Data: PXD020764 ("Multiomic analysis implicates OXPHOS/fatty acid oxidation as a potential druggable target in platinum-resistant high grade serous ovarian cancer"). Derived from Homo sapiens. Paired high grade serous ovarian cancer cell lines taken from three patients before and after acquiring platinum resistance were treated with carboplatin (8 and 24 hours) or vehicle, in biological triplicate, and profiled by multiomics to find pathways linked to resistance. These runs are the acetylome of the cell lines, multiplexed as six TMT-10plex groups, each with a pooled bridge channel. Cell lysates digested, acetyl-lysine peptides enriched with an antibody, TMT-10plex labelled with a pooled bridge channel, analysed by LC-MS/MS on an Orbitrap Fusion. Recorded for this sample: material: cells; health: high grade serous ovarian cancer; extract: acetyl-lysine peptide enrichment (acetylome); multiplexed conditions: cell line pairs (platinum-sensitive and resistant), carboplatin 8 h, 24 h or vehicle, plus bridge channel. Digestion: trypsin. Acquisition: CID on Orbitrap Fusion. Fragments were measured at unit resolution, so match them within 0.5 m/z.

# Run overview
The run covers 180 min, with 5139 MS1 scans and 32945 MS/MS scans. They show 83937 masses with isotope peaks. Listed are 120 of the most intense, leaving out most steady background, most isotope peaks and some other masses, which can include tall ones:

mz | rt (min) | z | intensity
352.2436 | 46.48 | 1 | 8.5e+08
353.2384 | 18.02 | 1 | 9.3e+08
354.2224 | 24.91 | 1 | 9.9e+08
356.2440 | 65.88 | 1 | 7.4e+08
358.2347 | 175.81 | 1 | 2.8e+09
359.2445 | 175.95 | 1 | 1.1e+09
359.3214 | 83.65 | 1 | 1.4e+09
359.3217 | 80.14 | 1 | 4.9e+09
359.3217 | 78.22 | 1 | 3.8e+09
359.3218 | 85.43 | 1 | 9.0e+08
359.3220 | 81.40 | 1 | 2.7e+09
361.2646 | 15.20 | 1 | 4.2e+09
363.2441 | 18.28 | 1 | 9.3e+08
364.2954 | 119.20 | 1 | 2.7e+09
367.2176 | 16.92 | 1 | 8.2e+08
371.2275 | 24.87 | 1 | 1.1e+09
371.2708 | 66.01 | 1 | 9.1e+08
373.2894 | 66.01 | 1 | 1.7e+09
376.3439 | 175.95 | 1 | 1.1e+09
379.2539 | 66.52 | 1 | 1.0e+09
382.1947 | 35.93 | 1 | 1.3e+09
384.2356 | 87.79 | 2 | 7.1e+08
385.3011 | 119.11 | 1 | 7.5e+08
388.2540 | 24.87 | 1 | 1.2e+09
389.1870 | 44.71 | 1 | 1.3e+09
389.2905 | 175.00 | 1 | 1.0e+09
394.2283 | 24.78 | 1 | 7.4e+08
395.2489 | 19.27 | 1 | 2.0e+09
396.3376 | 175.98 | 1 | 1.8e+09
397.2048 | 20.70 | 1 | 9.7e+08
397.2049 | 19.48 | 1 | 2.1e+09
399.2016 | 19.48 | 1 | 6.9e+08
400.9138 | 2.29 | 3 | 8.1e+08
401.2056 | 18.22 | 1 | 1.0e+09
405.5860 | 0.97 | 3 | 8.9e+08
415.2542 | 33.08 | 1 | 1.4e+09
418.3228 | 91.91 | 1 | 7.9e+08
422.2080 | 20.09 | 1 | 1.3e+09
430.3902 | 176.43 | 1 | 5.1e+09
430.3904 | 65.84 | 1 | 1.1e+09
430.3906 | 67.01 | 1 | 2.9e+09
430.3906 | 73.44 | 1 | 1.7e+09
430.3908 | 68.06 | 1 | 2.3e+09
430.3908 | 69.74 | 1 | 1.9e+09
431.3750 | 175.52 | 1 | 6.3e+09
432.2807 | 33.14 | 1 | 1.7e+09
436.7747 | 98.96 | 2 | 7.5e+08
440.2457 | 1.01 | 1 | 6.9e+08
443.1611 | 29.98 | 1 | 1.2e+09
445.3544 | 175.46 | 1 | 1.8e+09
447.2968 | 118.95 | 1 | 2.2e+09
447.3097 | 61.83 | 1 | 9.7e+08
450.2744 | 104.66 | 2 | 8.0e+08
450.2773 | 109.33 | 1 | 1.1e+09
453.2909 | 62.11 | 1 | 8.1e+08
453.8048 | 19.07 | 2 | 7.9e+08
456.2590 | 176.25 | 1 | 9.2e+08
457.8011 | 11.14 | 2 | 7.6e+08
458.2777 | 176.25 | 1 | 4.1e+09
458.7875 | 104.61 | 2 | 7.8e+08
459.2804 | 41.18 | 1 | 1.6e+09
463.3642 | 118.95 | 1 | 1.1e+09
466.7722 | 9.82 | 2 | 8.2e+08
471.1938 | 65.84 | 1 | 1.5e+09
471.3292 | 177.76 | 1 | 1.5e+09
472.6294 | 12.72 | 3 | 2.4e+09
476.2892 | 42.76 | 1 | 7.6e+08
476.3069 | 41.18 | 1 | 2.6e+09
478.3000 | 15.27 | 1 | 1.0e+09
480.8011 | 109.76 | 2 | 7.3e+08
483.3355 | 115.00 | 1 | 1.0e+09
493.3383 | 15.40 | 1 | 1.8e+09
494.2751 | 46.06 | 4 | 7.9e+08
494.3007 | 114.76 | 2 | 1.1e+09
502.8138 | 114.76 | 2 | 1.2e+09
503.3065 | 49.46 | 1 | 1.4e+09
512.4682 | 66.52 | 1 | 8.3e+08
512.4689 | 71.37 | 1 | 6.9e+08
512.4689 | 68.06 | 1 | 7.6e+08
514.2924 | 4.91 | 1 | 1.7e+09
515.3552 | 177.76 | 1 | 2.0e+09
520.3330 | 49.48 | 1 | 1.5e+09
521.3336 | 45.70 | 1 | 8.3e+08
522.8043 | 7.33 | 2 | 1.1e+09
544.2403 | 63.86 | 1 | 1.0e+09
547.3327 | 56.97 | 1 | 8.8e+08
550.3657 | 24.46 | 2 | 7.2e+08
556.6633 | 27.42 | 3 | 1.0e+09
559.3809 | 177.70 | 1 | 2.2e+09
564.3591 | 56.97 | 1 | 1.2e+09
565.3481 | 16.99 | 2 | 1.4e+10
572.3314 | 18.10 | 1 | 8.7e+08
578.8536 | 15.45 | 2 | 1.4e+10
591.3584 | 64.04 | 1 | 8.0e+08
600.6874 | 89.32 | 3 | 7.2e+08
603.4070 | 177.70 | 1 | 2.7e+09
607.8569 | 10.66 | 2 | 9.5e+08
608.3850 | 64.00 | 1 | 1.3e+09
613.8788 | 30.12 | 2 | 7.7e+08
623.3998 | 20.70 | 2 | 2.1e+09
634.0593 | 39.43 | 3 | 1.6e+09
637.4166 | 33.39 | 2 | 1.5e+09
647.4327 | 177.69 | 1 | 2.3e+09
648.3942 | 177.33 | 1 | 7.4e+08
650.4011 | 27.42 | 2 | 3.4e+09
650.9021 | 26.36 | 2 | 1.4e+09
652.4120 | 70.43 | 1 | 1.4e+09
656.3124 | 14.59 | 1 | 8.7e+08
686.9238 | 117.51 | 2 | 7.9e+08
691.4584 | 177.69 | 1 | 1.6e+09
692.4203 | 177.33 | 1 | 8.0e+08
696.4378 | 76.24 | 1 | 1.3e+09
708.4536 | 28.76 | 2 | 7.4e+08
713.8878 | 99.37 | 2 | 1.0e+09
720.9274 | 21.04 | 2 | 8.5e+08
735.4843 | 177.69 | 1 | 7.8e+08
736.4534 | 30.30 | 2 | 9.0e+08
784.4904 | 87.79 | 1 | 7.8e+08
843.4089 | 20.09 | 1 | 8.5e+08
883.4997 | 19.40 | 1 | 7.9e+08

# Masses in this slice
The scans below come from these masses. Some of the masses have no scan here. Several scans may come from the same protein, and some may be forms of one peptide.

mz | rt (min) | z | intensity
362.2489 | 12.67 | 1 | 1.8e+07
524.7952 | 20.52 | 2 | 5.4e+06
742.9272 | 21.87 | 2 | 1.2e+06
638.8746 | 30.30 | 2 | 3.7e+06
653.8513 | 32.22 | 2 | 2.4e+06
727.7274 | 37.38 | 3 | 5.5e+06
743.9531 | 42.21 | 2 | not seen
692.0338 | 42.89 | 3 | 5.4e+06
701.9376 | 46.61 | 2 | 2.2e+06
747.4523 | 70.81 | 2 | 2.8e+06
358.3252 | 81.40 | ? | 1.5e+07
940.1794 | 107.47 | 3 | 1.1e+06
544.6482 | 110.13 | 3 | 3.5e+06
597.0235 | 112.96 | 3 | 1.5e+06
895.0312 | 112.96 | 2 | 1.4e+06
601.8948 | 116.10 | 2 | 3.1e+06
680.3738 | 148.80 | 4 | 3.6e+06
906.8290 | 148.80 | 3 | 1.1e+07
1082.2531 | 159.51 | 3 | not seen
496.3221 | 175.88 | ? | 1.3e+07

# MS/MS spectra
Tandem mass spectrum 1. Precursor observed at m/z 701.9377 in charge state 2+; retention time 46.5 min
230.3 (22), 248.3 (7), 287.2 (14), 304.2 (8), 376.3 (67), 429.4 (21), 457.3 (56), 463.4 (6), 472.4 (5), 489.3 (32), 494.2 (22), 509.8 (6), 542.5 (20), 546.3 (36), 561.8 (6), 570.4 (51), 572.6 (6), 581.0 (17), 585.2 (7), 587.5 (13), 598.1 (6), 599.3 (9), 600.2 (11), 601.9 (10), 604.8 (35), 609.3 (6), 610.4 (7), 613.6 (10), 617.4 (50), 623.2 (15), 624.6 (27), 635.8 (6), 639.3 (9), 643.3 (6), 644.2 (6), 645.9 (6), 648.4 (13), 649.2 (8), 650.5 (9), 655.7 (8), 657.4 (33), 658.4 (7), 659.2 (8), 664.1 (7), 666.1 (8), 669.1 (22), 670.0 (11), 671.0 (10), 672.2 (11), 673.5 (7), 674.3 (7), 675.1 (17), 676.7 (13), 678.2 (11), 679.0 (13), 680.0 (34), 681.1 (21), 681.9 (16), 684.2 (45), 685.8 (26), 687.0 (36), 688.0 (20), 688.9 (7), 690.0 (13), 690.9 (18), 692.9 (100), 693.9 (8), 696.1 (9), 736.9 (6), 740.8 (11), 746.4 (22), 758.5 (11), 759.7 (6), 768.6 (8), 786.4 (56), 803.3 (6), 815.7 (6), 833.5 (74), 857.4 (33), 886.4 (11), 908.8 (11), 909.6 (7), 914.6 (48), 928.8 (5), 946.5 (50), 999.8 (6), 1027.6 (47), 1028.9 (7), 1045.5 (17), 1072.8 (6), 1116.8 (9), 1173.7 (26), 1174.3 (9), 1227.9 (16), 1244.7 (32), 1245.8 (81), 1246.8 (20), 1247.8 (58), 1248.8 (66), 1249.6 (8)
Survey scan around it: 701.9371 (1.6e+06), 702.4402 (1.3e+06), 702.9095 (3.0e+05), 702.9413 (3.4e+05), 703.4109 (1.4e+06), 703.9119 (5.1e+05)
Assigned peaks: {"287.2": "b1", "376.3": "y1", "429.4": "a2", "457.3": "b2", "472.4": "y2-NH3", "489.3": "y2", "570.4": "b3", "599.3": "y3-H2O", "617.4": "y3", "657.4": "b4", "658.4": "b4 13C", "692.9": "precursor-H2O 2+", "746.4": "y4", "758.5": "a5", "786.4": "b5", "833.5": "y5", "914.6": "b6", "946.5": "y6", "1027.6": "b7", "1116.8": "y7"}
Ranking:
1. [+229.1629]-GK[+42.0106]LSEQLK[+229.1629] 0.99

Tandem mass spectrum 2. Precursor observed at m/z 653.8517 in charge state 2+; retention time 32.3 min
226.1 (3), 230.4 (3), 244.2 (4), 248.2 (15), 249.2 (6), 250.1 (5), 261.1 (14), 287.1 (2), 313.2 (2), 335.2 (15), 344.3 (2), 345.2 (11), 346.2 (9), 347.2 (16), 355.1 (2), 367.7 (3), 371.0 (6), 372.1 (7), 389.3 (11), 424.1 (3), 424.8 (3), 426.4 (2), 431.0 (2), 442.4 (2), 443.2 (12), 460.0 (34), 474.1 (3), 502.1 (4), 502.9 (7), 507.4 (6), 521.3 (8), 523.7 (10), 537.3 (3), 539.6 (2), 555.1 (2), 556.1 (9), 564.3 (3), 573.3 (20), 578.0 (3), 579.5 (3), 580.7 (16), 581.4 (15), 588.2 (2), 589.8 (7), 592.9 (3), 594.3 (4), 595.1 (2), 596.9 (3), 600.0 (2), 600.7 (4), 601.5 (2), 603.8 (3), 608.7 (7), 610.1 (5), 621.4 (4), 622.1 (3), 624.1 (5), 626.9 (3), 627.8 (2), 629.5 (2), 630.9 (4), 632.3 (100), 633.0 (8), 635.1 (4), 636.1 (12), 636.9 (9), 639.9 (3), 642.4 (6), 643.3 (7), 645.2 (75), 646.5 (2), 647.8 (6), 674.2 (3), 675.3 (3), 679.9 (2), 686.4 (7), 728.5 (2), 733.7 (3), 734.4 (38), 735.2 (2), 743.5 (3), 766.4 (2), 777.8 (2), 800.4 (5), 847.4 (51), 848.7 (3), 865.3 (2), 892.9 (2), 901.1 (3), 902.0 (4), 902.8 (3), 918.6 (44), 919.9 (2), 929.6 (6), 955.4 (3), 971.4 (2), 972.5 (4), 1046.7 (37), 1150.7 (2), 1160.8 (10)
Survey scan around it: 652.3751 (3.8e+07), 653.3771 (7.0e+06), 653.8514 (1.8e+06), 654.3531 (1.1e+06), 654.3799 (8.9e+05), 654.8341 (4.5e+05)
Assigned peaks: {"261.1": "y2", "287.1": "b1", "344.3": "b2", "389.3": "y3", "443.2": "y4-NH3", "460.0": "y4 or b7 2+", "507.4": "b3", "523.7": "b8 2+", "564.3": "b4", "573.3": "y5", "580.7": "b9 2+", "645.2": "precursor-H2O 2+", "734.4": "b5", "735.2": "b5 13C", "743.5": "y6", "800.4": "y7", "847.4": "b6", "918.6": "b7", "1046.7": "b8", "1160.8": "b9"}
Ranking:
1. [+229.1629]-GGYGK[+42.0106]LAQNQ 0.99

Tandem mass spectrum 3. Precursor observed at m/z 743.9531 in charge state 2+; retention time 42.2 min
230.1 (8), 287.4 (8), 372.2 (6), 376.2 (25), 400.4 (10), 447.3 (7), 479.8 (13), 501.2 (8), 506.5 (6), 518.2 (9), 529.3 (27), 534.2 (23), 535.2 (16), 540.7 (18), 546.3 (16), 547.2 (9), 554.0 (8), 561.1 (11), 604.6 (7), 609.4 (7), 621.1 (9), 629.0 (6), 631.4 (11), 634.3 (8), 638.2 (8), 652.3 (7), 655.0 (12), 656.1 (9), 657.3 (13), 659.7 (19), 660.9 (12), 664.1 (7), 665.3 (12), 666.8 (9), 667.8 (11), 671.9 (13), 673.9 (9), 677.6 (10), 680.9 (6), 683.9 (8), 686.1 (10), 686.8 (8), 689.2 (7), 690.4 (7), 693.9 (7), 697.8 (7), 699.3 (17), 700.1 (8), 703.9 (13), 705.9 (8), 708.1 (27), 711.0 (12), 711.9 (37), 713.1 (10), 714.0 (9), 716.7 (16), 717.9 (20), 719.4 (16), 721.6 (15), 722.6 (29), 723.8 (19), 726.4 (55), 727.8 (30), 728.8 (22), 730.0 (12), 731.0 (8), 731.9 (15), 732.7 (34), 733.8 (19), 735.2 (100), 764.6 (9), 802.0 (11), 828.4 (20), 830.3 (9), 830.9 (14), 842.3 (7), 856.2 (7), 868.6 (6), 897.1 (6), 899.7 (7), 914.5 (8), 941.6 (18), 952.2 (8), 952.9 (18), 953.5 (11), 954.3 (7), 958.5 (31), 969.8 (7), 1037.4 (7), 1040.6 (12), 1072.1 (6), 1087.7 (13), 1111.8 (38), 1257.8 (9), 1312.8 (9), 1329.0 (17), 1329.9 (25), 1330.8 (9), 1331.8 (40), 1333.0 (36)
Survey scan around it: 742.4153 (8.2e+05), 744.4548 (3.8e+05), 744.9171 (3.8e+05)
Assigned peaks: {"287.4": "b1", "372.2": "a2", "376.2": "y1", "400.4": "b2", "479.8": "y6 2+", "501.2": "a3", "529.3": "b3", "546.3": "y2", "657.3": "b4", "735.2": "precursor-H2O 2+", "828.4": "b6", "941.6": "b7", "958.5": "y6", "1087.7": "y7", "1111.8": "b8"}
Ranking:
1. [+229.1629]-GLEQGNLK[+42.0106]K[+229.1629] 0.99

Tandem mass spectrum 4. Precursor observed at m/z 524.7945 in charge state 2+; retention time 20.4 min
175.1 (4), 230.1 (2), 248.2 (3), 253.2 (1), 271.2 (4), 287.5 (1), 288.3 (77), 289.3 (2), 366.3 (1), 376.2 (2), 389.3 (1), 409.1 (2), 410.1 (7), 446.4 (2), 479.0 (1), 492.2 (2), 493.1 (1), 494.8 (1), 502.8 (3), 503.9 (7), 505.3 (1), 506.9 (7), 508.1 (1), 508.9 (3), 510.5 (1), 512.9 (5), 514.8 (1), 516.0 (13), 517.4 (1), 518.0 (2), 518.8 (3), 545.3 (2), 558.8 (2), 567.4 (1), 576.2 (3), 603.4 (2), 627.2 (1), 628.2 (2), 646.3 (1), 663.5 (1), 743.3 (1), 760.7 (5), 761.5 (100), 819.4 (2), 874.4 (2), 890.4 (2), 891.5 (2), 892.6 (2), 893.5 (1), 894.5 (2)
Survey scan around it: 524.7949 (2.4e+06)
Assigned peaks: {"175.1": "y1", "271.2": "y2-NH3", "288.3": "y2", "446.4": "b2", "516.0": "precursor-H2O 2+", "545.3": "b3", "761.5": "b5"}
Ranking:
1. [+229.1629]-SEVTDLR 0.80

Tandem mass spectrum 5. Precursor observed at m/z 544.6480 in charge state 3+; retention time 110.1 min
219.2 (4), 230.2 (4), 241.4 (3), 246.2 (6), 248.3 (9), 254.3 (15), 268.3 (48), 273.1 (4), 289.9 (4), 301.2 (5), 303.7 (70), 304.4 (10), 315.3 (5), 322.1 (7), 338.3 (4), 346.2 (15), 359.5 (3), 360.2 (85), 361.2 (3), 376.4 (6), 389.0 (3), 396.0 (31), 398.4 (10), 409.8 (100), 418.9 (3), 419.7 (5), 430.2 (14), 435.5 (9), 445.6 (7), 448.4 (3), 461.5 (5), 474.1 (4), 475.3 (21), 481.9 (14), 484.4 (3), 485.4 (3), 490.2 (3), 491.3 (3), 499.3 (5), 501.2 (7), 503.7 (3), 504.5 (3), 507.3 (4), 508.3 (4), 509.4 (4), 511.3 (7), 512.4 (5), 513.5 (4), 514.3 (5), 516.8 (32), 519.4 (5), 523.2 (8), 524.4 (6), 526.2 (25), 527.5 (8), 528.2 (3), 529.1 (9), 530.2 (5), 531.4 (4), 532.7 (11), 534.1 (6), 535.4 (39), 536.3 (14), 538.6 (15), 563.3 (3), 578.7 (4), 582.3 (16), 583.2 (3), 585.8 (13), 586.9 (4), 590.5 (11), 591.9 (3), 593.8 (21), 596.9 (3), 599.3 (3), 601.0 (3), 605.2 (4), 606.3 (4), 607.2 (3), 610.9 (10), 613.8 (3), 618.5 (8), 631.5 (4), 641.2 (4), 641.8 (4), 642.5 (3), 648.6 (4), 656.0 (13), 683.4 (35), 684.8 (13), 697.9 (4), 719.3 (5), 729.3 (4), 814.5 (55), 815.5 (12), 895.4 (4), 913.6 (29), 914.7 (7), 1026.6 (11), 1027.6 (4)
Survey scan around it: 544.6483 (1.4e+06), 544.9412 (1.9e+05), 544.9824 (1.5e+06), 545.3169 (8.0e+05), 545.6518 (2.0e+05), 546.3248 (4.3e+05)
Assigned peaks: {"268.3": "b3 2+", "301.2": "b1", "303.7": "b4 2+", "322.1": "y2", "360.2": "b5 2+", "398.4": "b2", "409.8": "b6 2+", "435.5": "y3", "475.3": "b7 2+", "516.8": "b8-H2O 2+", "526.2": "b8 2+", "535.4": "b3", "536.3": "b3 13C", "582.3": "y4", "583.2": "y4 13C", "590.5": "b9-H2O 2+", "599.3": "b9 2+", "656.0": "b10 2+", "683.4": "y5", "814.5": "y6", "815.5": "y6 13C", "913.6": "y7", "914.7": "y7 13C", "1026.6": "y8", "1027.6": "y8 13C"}
Ranking:
1. [+229.1629]-APHALVMTFLFR 0.99

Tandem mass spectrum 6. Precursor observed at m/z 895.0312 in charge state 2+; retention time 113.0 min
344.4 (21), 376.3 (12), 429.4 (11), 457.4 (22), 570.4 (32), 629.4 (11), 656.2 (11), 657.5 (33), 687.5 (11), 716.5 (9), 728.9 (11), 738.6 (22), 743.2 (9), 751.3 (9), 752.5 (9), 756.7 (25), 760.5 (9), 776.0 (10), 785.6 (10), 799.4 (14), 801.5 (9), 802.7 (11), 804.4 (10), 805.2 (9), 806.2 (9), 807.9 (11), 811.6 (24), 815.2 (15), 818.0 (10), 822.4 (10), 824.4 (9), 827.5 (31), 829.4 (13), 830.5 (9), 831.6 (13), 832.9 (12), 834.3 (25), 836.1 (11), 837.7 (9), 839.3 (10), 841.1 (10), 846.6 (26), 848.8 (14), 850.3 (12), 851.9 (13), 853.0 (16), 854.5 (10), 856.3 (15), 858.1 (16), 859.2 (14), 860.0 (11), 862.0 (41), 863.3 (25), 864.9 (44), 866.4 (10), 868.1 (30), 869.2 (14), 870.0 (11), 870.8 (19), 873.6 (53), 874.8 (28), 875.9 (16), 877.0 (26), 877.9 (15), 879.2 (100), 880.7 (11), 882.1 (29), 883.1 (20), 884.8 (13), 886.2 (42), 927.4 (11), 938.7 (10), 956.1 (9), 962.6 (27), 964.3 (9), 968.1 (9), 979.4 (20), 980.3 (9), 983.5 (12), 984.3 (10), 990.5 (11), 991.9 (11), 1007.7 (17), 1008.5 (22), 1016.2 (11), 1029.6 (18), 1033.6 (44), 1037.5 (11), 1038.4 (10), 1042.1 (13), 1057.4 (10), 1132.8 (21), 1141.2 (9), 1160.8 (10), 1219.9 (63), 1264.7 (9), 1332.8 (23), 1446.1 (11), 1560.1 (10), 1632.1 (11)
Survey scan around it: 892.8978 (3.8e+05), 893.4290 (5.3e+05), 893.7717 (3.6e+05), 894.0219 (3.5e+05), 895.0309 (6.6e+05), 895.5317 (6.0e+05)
Assigned peaks: {"344.4": "b1", "429.4": "a2", "457.4": "b2", "570.4": "b3", "629.4": "y6", "657.5": "b4", "738.6": "b5-H2O", "756.7": "b5", "799.4": "y7", "827.5": "b6", "886.2": "precursor-H2O 2+", "962.6": "y8", "990.5": "b7", "1033.6": "y9", "1132.8": "y10", "1160.8": "b8", "1219.9": "y11", "1332.8": "y12", "1446.1": "y13"}
Ranking:
1. [+229.1629]-NLLSVAYK[+42.0106]NVIGAR 0.99

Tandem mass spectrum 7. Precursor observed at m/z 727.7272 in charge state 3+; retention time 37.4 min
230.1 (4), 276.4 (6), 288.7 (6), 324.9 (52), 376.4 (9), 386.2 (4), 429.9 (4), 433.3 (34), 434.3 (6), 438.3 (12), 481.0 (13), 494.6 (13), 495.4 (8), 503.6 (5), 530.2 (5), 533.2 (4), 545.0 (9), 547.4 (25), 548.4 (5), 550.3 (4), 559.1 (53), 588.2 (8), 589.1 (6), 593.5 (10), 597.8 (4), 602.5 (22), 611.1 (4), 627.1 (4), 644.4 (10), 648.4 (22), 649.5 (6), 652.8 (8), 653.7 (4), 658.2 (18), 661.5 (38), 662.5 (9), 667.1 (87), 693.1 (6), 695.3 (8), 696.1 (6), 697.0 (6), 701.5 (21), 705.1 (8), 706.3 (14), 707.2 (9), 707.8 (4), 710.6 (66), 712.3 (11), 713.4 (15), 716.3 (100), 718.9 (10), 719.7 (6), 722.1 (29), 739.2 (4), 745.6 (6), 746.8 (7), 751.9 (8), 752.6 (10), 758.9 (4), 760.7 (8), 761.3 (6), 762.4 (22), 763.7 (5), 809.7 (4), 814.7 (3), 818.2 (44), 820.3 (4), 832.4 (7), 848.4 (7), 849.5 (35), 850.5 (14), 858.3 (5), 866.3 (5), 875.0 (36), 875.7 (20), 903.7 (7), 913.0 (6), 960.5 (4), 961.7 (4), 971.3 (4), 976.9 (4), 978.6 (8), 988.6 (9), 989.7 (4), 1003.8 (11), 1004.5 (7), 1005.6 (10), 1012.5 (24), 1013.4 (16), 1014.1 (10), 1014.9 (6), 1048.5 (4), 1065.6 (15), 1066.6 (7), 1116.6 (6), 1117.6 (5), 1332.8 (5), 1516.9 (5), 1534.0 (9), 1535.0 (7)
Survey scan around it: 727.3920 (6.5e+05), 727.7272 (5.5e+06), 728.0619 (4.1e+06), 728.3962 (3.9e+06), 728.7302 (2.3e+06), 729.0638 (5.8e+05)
Assigned peaks: {"324.9": "b3 2+", "376.4": "y1", "386.2": "b1", "433.3": "y2", "434.3": "y2 13C", "438.3": "b5 2+", "481.0": "y7-H2O 2+", "547.4": "y3", "548.4": "y3 13C", "559.1": "b7 2+", "593.5": "b8-H2O 2+ or y14-H2O 3+", "602.5": "b8 2+", "644.4": "y4-NH3", "648.4": "b3", "649.5": "b3 13C", "658.2": "b9-H2O 2+", "661.5": "y4", "662.5": "y4 13C", "667.1": "b9 2+", "701.5": "b10-H2O 2+", "710.6": "b10 2+", "722.1": "precursor-H2O 3+", "751.9": "b11-H2O 2+", "762.4": "y5", "818.2": "b12 2+", "849.5": "y6", "850.5": "y6 13C", "875.0": "b13 2+", "903.7": "b14 2+", "978.6": "y7", "988.6": "b6", "989.7": "b6 13C", "1065.6": "y8", "1066.6": "y8 13C", "1116.6": "b7", "1117.6": "b7 13C", "1332.8": "b9", "1534.0": "y12", "1535.0": "y12 13C"}
Ranking:
1. [+229.1629]-RFDGK[+42.0106]LQSESTNNGK[+229.1629] 0.99

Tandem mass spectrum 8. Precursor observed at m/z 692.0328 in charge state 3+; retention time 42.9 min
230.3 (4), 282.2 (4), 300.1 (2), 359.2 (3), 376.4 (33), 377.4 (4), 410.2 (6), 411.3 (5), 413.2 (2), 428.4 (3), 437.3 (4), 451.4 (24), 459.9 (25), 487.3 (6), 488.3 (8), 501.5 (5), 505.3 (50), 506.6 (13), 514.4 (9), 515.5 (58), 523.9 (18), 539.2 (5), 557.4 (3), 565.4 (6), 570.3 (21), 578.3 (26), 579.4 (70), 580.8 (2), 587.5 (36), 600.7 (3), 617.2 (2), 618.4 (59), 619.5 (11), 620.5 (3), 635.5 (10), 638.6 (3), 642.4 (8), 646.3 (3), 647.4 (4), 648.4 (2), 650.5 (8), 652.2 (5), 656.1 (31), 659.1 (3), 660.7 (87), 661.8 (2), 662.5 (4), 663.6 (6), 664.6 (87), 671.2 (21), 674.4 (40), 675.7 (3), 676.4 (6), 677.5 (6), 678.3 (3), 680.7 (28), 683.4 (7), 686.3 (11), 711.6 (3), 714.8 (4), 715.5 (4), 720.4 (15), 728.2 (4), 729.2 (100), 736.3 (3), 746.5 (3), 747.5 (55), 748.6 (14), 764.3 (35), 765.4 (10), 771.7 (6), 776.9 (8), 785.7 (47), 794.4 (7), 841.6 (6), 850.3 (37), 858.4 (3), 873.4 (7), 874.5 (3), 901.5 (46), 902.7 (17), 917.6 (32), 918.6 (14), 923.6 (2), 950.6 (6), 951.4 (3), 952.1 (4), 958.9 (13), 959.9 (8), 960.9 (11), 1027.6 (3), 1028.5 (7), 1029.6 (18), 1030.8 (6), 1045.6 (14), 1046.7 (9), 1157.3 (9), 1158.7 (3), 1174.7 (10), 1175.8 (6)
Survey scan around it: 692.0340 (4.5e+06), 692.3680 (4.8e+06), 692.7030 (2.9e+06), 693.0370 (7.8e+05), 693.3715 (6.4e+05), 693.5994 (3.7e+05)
Assigned peaks: {"359.2": "b1", "376.4": "y1", "377.4": "y1 13C", "451.4": "b5 2+", "487.3": "y2-H2O", "505.3": "y2", "514.4": "y6-H2O 2+", "515.5": "b6 2+", "570.3": "b7-H2O 2+", "578.3": "y7-H2O 2+", "579.4": "b7 2+", "587.5": "y7 2+", "618.4": "y3", "619.5": "y3 13C", "656.1": "y8 2+", "664.6": "b8 2+", "686.3": "precursor-H2O 3+", "729.2": "b9 2+", "747.5": "y4", "748.6": "y4 13C", "764.3": "b4", "765.4": "b4 13C", "785.7": "b10 2+", "850.3": "b11 2+", "858.4": "y11 2+", "901.5": "b5", "902.7": "b5 13C", "917.6": "y5", "918.6": "y5 13C", "1029.6": "b6", "1045.6": "y6", "1046.7": "y6 13C"}
Ranking:
1. [+229.1629]-EEFEHQQK[+42.0106]ELEK[+229.1629] 0.99

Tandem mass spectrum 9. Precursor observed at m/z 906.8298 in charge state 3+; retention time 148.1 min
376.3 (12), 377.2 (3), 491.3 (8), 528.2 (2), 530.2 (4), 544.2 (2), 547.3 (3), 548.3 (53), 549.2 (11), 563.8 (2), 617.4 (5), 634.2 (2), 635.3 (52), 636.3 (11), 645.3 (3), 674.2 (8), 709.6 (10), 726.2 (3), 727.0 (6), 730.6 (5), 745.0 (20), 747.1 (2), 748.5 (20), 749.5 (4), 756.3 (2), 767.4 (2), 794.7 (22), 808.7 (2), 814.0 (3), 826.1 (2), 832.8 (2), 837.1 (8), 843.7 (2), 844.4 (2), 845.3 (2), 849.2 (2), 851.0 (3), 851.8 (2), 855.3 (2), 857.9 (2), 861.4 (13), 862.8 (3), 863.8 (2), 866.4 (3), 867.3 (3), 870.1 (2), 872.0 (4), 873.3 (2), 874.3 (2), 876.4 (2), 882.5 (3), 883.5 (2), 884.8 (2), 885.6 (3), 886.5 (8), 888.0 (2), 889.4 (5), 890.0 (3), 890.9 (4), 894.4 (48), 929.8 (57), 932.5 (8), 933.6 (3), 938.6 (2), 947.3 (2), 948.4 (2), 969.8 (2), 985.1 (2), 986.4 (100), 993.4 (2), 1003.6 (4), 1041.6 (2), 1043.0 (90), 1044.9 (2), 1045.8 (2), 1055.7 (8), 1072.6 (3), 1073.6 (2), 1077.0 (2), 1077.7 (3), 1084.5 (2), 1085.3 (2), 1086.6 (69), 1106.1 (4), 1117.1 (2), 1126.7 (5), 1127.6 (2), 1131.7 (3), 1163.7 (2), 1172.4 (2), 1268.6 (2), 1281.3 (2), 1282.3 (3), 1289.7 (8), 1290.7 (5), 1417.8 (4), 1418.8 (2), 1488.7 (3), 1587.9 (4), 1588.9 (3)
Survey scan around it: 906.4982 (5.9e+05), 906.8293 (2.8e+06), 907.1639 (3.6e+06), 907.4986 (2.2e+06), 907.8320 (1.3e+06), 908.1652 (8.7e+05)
Assigned peaks: {"376.3": "y1", "377.2": "y1 13C", "491.3": "y2", "530.2": "y3-H2O", "548.3": "y3", "549.2": "y3 13C", "617.4": "y4-H2O", "635.3": "y4", "636.3": "y4 13C", "674.2": "b11 2+", "709.6": "b12 2+", "745.0": "b13 2+", "748.5": "y5", "749.5": "y5 13C", "794.7": "b14 2+", "861.4": "y6", "894.4": "b16 2+", "929.8": "b17 2+", "932.5": "y7", "933.6": "y7 13C", "986.4": "b18 2+", "1003.6": "y8", "1043.0": "b19 2+", "1055.7": "b8", "1086.6": "b20 2+", "1126.7": "b9", "1127.6": "b9 13C", "1131.7": "y9", "1289.7": "b10", "1290.7": "b10 13C", "1417.8": "b12", "1418.8": "b12 13C", "1488.7": "b13", "1587.9": "b14", "1588.9": "b14 13C"}
Ranking:
1. [+229.1629]-SINPDEAVAYGAAVQAAILSGDK[+229.1629] 0.99

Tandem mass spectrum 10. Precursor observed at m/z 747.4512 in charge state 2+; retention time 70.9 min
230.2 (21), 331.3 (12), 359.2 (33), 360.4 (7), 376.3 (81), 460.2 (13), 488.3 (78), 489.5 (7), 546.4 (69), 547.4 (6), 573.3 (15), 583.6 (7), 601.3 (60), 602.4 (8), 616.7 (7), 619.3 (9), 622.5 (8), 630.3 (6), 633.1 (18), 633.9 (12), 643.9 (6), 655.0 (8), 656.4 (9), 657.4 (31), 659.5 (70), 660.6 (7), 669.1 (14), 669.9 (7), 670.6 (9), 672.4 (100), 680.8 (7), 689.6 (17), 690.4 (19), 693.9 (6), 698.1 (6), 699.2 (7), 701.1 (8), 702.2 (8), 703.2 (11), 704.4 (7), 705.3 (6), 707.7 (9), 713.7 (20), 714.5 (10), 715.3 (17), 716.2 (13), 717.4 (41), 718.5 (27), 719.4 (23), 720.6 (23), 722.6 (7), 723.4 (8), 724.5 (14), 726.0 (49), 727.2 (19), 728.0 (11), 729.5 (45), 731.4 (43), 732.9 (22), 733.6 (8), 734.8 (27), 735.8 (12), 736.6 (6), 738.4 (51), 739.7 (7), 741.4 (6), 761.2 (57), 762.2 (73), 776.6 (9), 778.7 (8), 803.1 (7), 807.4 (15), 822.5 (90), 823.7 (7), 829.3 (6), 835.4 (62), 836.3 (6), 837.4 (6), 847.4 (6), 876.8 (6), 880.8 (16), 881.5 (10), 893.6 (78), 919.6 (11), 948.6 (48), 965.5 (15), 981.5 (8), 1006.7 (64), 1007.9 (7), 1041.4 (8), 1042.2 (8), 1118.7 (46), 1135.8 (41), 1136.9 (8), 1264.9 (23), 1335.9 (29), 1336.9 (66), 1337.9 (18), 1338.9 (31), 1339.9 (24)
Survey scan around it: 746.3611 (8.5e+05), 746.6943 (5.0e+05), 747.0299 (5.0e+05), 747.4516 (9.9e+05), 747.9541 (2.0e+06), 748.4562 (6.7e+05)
Assigned peaks: {"331.3": "a1", "359.2": "b1", "376.3": "y1", "460.2": "a2", "488.3": "b2", "546.4": "y2", "547.4": "y2 13C", "573.3": "a3", "601.3": "b3", "602.4": "b3 13C", "659.5": "y3", "660.6": "y3 13C", "672.4": "b4", "738.4": "precursor-H2O 2+", "822.5": "y4", "823.7": "y4 13C", "835.4": "b5", "836.3": "b5 13C", "893.6": "y5", "948.6": "b6", "1006.7": "y6", "1007.9": "y6 13C", "1118.7": "b7", "1135.8": "y7", "1136.9": "y7 13C"}
Ranking:
1. [+229.1629]-EELAYLK[+42.0106]K[+229.1629] 0.99

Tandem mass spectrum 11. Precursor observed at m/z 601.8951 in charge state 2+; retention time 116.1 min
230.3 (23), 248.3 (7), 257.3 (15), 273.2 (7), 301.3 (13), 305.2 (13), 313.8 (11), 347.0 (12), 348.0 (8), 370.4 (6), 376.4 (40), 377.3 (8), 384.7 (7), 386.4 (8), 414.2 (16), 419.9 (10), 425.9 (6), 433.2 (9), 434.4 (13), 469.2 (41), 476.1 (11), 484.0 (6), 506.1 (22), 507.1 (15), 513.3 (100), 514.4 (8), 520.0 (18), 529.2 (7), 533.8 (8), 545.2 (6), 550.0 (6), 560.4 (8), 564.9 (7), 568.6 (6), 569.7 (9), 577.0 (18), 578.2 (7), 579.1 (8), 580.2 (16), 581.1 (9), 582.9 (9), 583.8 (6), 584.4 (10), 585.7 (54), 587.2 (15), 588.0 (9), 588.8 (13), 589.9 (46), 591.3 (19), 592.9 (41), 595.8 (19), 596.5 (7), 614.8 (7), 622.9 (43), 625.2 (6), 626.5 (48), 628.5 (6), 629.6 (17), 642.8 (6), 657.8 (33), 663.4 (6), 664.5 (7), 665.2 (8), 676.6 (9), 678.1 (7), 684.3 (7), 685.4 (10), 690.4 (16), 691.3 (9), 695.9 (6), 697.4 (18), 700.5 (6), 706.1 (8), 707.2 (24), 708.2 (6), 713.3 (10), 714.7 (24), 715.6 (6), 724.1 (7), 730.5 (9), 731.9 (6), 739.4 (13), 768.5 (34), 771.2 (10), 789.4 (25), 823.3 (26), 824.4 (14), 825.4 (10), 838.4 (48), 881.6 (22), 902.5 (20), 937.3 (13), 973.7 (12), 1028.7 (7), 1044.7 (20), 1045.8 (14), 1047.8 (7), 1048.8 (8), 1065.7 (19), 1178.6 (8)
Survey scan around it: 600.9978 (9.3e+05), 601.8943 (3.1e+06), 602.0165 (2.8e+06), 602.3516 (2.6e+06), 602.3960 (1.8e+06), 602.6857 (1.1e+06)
Assigned peaks: {"273.2": "a1", "301.3": "b1", "386.4": "a2", "414.2": "b2", "506.1": "y4", "513.3": "b3", "514.4": "b3 13C", "592.9": "precursor-H2O 2+", "626.5": "b4", "690.4": "y6", "691.3": "y6 13C", "697.4": "b5", "768.5": "b6", "789.4": "y7", "881.6": "b7", "902.5": "y8", "1028.7": "b8"}
Ranking:
1. [+229.1629]-AIVLAAIFR 0.99

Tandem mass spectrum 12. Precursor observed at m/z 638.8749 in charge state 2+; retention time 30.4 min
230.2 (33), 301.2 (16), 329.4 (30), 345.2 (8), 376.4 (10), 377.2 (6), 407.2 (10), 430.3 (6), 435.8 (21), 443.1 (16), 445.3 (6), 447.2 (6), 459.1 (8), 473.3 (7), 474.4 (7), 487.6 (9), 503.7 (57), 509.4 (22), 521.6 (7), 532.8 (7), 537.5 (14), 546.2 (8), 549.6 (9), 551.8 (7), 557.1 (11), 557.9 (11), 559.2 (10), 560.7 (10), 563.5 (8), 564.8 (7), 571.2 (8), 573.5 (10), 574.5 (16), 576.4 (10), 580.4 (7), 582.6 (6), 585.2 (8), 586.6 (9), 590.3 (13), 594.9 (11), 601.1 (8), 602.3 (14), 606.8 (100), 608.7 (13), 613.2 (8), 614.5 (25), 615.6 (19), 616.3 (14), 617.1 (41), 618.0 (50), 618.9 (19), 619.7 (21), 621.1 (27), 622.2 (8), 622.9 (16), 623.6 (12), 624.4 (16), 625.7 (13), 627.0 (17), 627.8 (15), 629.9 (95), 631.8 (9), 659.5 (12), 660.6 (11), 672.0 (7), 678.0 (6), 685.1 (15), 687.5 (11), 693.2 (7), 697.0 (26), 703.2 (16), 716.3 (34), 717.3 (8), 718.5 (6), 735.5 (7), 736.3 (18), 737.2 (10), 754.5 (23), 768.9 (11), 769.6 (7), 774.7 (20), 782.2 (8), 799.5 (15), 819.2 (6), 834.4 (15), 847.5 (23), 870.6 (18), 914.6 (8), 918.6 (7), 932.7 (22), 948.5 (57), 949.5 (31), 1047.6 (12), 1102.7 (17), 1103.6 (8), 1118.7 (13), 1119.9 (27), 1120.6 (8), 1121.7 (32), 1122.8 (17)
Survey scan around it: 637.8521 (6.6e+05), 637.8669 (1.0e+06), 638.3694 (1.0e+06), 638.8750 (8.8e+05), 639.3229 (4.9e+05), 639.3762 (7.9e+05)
Assigned peaks: {"301.2": "a1", "329.4": "b1", "345.2": "y2", "430.3": "b2", "487.6": "b3", "503.7": "y4", "574.5": "b4", "590.3": "y5", "629.9": "precursor-H2O 2+", "687.5": "b5", "774.7": "b6", "847.5": "y8", "914.6": "b8-H2O", "932.7": "b8", "948.5": "y9", "949.5": "y9 13C", "1102.7": "b9", "1103.6": "b9 13C"}
Ranking:
1. [+229.1629]-VTGSLSSAK[+42.0106]R 0.99

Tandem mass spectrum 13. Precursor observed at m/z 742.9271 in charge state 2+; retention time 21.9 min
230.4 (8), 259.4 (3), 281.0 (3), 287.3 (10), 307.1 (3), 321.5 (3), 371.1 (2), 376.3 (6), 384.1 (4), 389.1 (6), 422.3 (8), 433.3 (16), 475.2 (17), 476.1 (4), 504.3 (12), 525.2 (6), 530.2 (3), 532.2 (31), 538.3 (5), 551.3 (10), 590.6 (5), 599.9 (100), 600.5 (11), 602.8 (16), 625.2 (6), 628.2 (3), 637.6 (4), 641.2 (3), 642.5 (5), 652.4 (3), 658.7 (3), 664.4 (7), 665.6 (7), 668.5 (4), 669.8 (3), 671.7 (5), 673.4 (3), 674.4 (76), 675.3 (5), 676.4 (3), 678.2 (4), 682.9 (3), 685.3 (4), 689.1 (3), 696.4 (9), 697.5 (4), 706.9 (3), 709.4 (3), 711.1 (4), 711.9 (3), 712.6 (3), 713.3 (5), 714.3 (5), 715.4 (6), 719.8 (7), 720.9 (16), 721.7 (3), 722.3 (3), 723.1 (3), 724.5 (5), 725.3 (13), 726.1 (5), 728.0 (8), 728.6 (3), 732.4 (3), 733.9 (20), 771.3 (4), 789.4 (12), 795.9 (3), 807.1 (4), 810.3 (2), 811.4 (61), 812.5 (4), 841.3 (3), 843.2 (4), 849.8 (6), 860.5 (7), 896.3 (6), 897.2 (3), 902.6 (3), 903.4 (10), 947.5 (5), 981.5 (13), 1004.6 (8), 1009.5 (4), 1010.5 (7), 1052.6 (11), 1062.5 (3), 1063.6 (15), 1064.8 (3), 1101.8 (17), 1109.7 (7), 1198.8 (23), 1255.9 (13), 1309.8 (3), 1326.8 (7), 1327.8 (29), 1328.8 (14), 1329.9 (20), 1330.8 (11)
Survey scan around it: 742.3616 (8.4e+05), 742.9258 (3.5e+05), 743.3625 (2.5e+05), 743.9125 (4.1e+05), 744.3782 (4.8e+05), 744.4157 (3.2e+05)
Assigned peaks: {"287.3": "b1", "376.3": "y1", "433.3": "y2", "504.3": "y3", "538.3": "b4", "551.3": "y9 2+", "599.9": "y10 2+", "674.4": "y4", "675.3": "y4 13C", "696.4": "b6", "697.5": "b6 13C", "733.9": "precursor-H2O 2+", "789.4": "y5", "811.4": "b7", "812.5": "b7 13C", "860.5": "y6", "947.5": "y7", "981.5": "b8", "1004.6": "y8", "1052.6": "b9", "1101.8": "y9", "1109.7": "b10", "1198.8": "y10"}
Ranking:
1. [+229.1629]-GPPGSADK[+42.0106]AGK[+229.1629] 0.99

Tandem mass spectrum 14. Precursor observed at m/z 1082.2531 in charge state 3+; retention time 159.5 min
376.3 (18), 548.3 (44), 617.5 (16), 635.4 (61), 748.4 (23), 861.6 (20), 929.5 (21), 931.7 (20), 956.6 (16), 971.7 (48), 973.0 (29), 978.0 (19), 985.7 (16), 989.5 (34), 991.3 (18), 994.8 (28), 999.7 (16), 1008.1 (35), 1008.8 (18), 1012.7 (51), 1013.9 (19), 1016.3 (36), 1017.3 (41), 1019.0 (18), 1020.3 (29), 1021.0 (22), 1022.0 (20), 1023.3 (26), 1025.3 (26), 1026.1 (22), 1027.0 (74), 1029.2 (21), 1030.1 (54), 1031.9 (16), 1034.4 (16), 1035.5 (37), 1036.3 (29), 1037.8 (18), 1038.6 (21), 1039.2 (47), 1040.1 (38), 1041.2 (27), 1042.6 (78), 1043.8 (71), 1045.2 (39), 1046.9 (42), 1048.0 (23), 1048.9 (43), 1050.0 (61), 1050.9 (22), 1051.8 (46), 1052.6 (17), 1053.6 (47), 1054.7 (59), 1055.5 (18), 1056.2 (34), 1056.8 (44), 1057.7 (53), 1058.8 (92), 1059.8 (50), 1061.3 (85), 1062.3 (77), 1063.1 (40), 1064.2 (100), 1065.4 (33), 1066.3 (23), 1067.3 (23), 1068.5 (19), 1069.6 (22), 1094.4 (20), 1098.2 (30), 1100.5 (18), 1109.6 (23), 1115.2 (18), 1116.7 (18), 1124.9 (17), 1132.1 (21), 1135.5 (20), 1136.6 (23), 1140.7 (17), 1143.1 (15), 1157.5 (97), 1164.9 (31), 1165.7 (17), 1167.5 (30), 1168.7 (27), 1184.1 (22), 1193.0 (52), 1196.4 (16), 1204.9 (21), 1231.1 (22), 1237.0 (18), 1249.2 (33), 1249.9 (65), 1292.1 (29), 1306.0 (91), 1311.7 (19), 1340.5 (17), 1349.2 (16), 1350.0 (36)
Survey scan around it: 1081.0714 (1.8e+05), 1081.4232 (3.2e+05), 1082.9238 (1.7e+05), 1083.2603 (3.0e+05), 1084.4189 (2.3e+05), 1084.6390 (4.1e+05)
Compared with scan 9, this peptide measures about 526.27 Da heavier. Recurring here: that scan's y1, y3, y4, y5 and y6. Shifted by that mass, divided by the ion's charge: scan 9's b13 2+ to 1008.1 (b17 2+ here), b14 2+ to 1057.7 (b18 2+ here), b16 2+ to 1157.5 (b20 2+ here), b18 2+ to 1249.2 (b22 2+ here), b19 2+ to 1306.0 (b23 2+ here).
Assigned peaks: {"376.3": "y1", "548.3": "y3", "635.4": "y4", "748.4": "y5", "861.6": "y6", "956.6": "b6", "985.7": "y8-H2O", "1008.1": "b17 2+", "1057.7": "b18 2+", "1157.5": "b20 2+", "1167.5": "b8", "1249.2": "b22 2+", "1306.0": "b23 2+", "1349.2": "b24 2+"}
Ranking:
1. [+229.1629]-ELNK[+42.0106]SINPDEAVAYGAAVQAAILSGDK[+229.1629] 0.90

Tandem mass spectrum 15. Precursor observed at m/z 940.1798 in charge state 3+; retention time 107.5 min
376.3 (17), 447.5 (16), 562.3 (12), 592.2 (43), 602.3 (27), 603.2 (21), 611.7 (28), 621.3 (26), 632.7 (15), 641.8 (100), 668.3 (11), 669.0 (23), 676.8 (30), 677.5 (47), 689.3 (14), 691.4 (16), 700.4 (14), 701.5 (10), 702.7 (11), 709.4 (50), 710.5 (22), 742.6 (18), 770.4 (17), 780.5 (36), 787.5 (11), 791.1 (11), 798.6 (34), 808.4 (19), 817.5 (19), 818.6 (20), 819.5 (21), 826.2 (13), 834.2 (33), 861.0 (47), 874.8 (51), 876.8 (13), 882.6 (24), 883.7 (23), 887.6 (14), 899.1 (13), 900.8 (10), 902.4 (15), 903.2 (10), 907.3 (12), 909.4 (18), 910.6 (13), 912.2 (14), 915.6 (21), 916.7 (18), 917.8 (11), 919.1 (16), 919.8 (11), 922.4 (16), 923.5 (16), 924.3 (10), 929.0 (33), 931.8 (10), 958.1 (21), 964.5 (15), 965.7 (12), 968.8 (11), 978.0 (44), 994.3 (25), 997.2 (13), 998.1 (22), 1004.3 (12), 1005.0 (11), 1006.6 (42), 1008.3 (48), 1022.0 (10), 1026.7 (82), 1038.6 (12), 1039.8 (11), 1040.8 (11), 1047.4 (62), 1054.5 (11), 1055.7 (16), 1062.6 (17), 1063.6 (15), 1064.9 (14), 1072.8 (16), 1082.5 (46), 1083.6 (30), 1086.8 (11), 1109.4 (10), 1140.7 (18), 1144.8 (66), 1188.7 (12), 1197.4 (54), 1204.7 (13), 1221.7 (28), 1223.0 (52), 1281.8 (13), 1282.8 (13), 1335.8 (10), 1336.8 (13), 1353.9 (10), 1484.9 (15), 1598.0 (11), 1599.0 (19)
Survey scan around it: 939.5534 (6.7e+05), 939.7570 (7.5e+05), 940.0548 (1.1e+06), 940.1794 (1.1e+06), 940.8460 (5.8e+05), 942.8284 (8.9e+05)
Assigned peaks: {"376.3": "y1", "562.3": "y3", "592.2": "b9 2+", "641.8": "b10 2+", "691.4": "y4-H2O", "709.4": "y4", "710.5": "y4 13C", "742.6": "b12 2+", "770.4": "b6", "808.4": "y5", "909.4": "y6", "910.6": "y6 13C", "1054.5": "b8", "1055.7": "b18 2+", "1221.7": "y9", "1281.8": "b10", "1282.8": "b10 13C", "1335.8": "y10", "1598.0": "b13"}
Ranking:
1. [+229.1629]-LIGDAAK[+42.0106]NQVAMNPTNTVFDAK[+229.1629] 0.99

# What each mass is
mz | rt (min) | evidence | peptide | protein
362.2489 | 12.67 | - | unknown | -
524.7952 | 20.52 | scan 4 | [+229.1629]-SEVTDLR (uncertain) | KRT19 (or a close relative), if the peptide is right
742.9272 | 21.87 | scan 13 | [+229.1629]-GPPGSADK[+42.0106]AGK[+229.1629] | MTREX
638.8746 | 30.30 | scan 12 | [+229.1629]-VTGSLSSAK[+42.0106]R | FEN1
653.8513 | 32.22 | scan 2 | [+229.1629]-GGYGK[+42.0106]LAQNQ | NCBP2
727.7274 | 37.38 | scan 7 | [+229.1629]-RFDGK[+42.0106]LQSESTNNGK[+229.1629] | MTREX
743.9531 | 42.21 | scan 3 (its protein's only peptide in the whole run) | [+229.1629]-GLEQGNLK[+42.0106]K[+229.1629] | USP16 (rests on one peptide)
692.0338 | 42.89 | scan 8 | [+229.1629]-EEFEHQQK[+42.0106]ELEK[+229.1629] | HSPA8
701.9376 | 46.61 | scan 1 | [+229.1629]-GK[+42.0106]LSEQLK[+229.1629] | BRD2
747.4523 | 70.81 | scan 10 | [+229.1629]-EELAYLK[+42.0106]K[+229.1629] | KRT19 (or a close relative)
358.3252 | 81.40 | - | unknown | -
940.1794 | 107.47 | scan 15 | [+229.1629]-LIGDAAK[+42.0106]NQVAMNPTNTVFDAK[+229.1629] | HSPA8
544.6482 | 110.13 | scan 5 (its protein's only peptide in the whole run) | [+229.1629]-APHALVMTFLFR | PXMP4 (rests on one peptide)
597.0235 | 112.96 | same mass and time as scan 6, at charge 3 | [+229.1629]-NLLSVAYK[+42.0106]NVIGAR | YWHAE
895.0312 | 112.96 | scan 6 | [+229.1629]-NLLSVAYK[+42.0106]NVIGAR | YWHAE
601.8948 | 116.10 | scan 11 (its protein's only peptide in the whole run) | [+229.1629]-AIVLAAIFR | DHX30 (rests on one peptide)
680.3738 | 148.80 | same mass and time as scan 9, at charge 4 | [+229.1629]-SINPDEAVAYGAAVQAAILSGDK[+229.1629] | HSPA8
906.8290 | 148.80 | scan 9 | [+229.1629]-SINPDEAVAYGAAVQAAILSGDK[+229.1629] | HSPA8
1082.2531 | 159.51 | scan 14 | [+229.1629]-ELNK[+42.0106]SINPDEAVAYGAAVQAAILSGDK[+229.1629] | HSPA8
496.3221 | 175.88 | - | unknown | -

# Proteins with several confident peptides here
- Scans 7 and 13: 2 peptides of Exosome RNA helicase MTR4 (MTREX, P42285). These scans cover residues 36-61 of its 1042 residues.
- Scans 8, 9, 14 and 15: 4 peptides of Heat shock cognate 71 kDa protein (HSPA8, P11142). These scans cover residues 50-71, 358-384 and 590-601 of its 646 residues.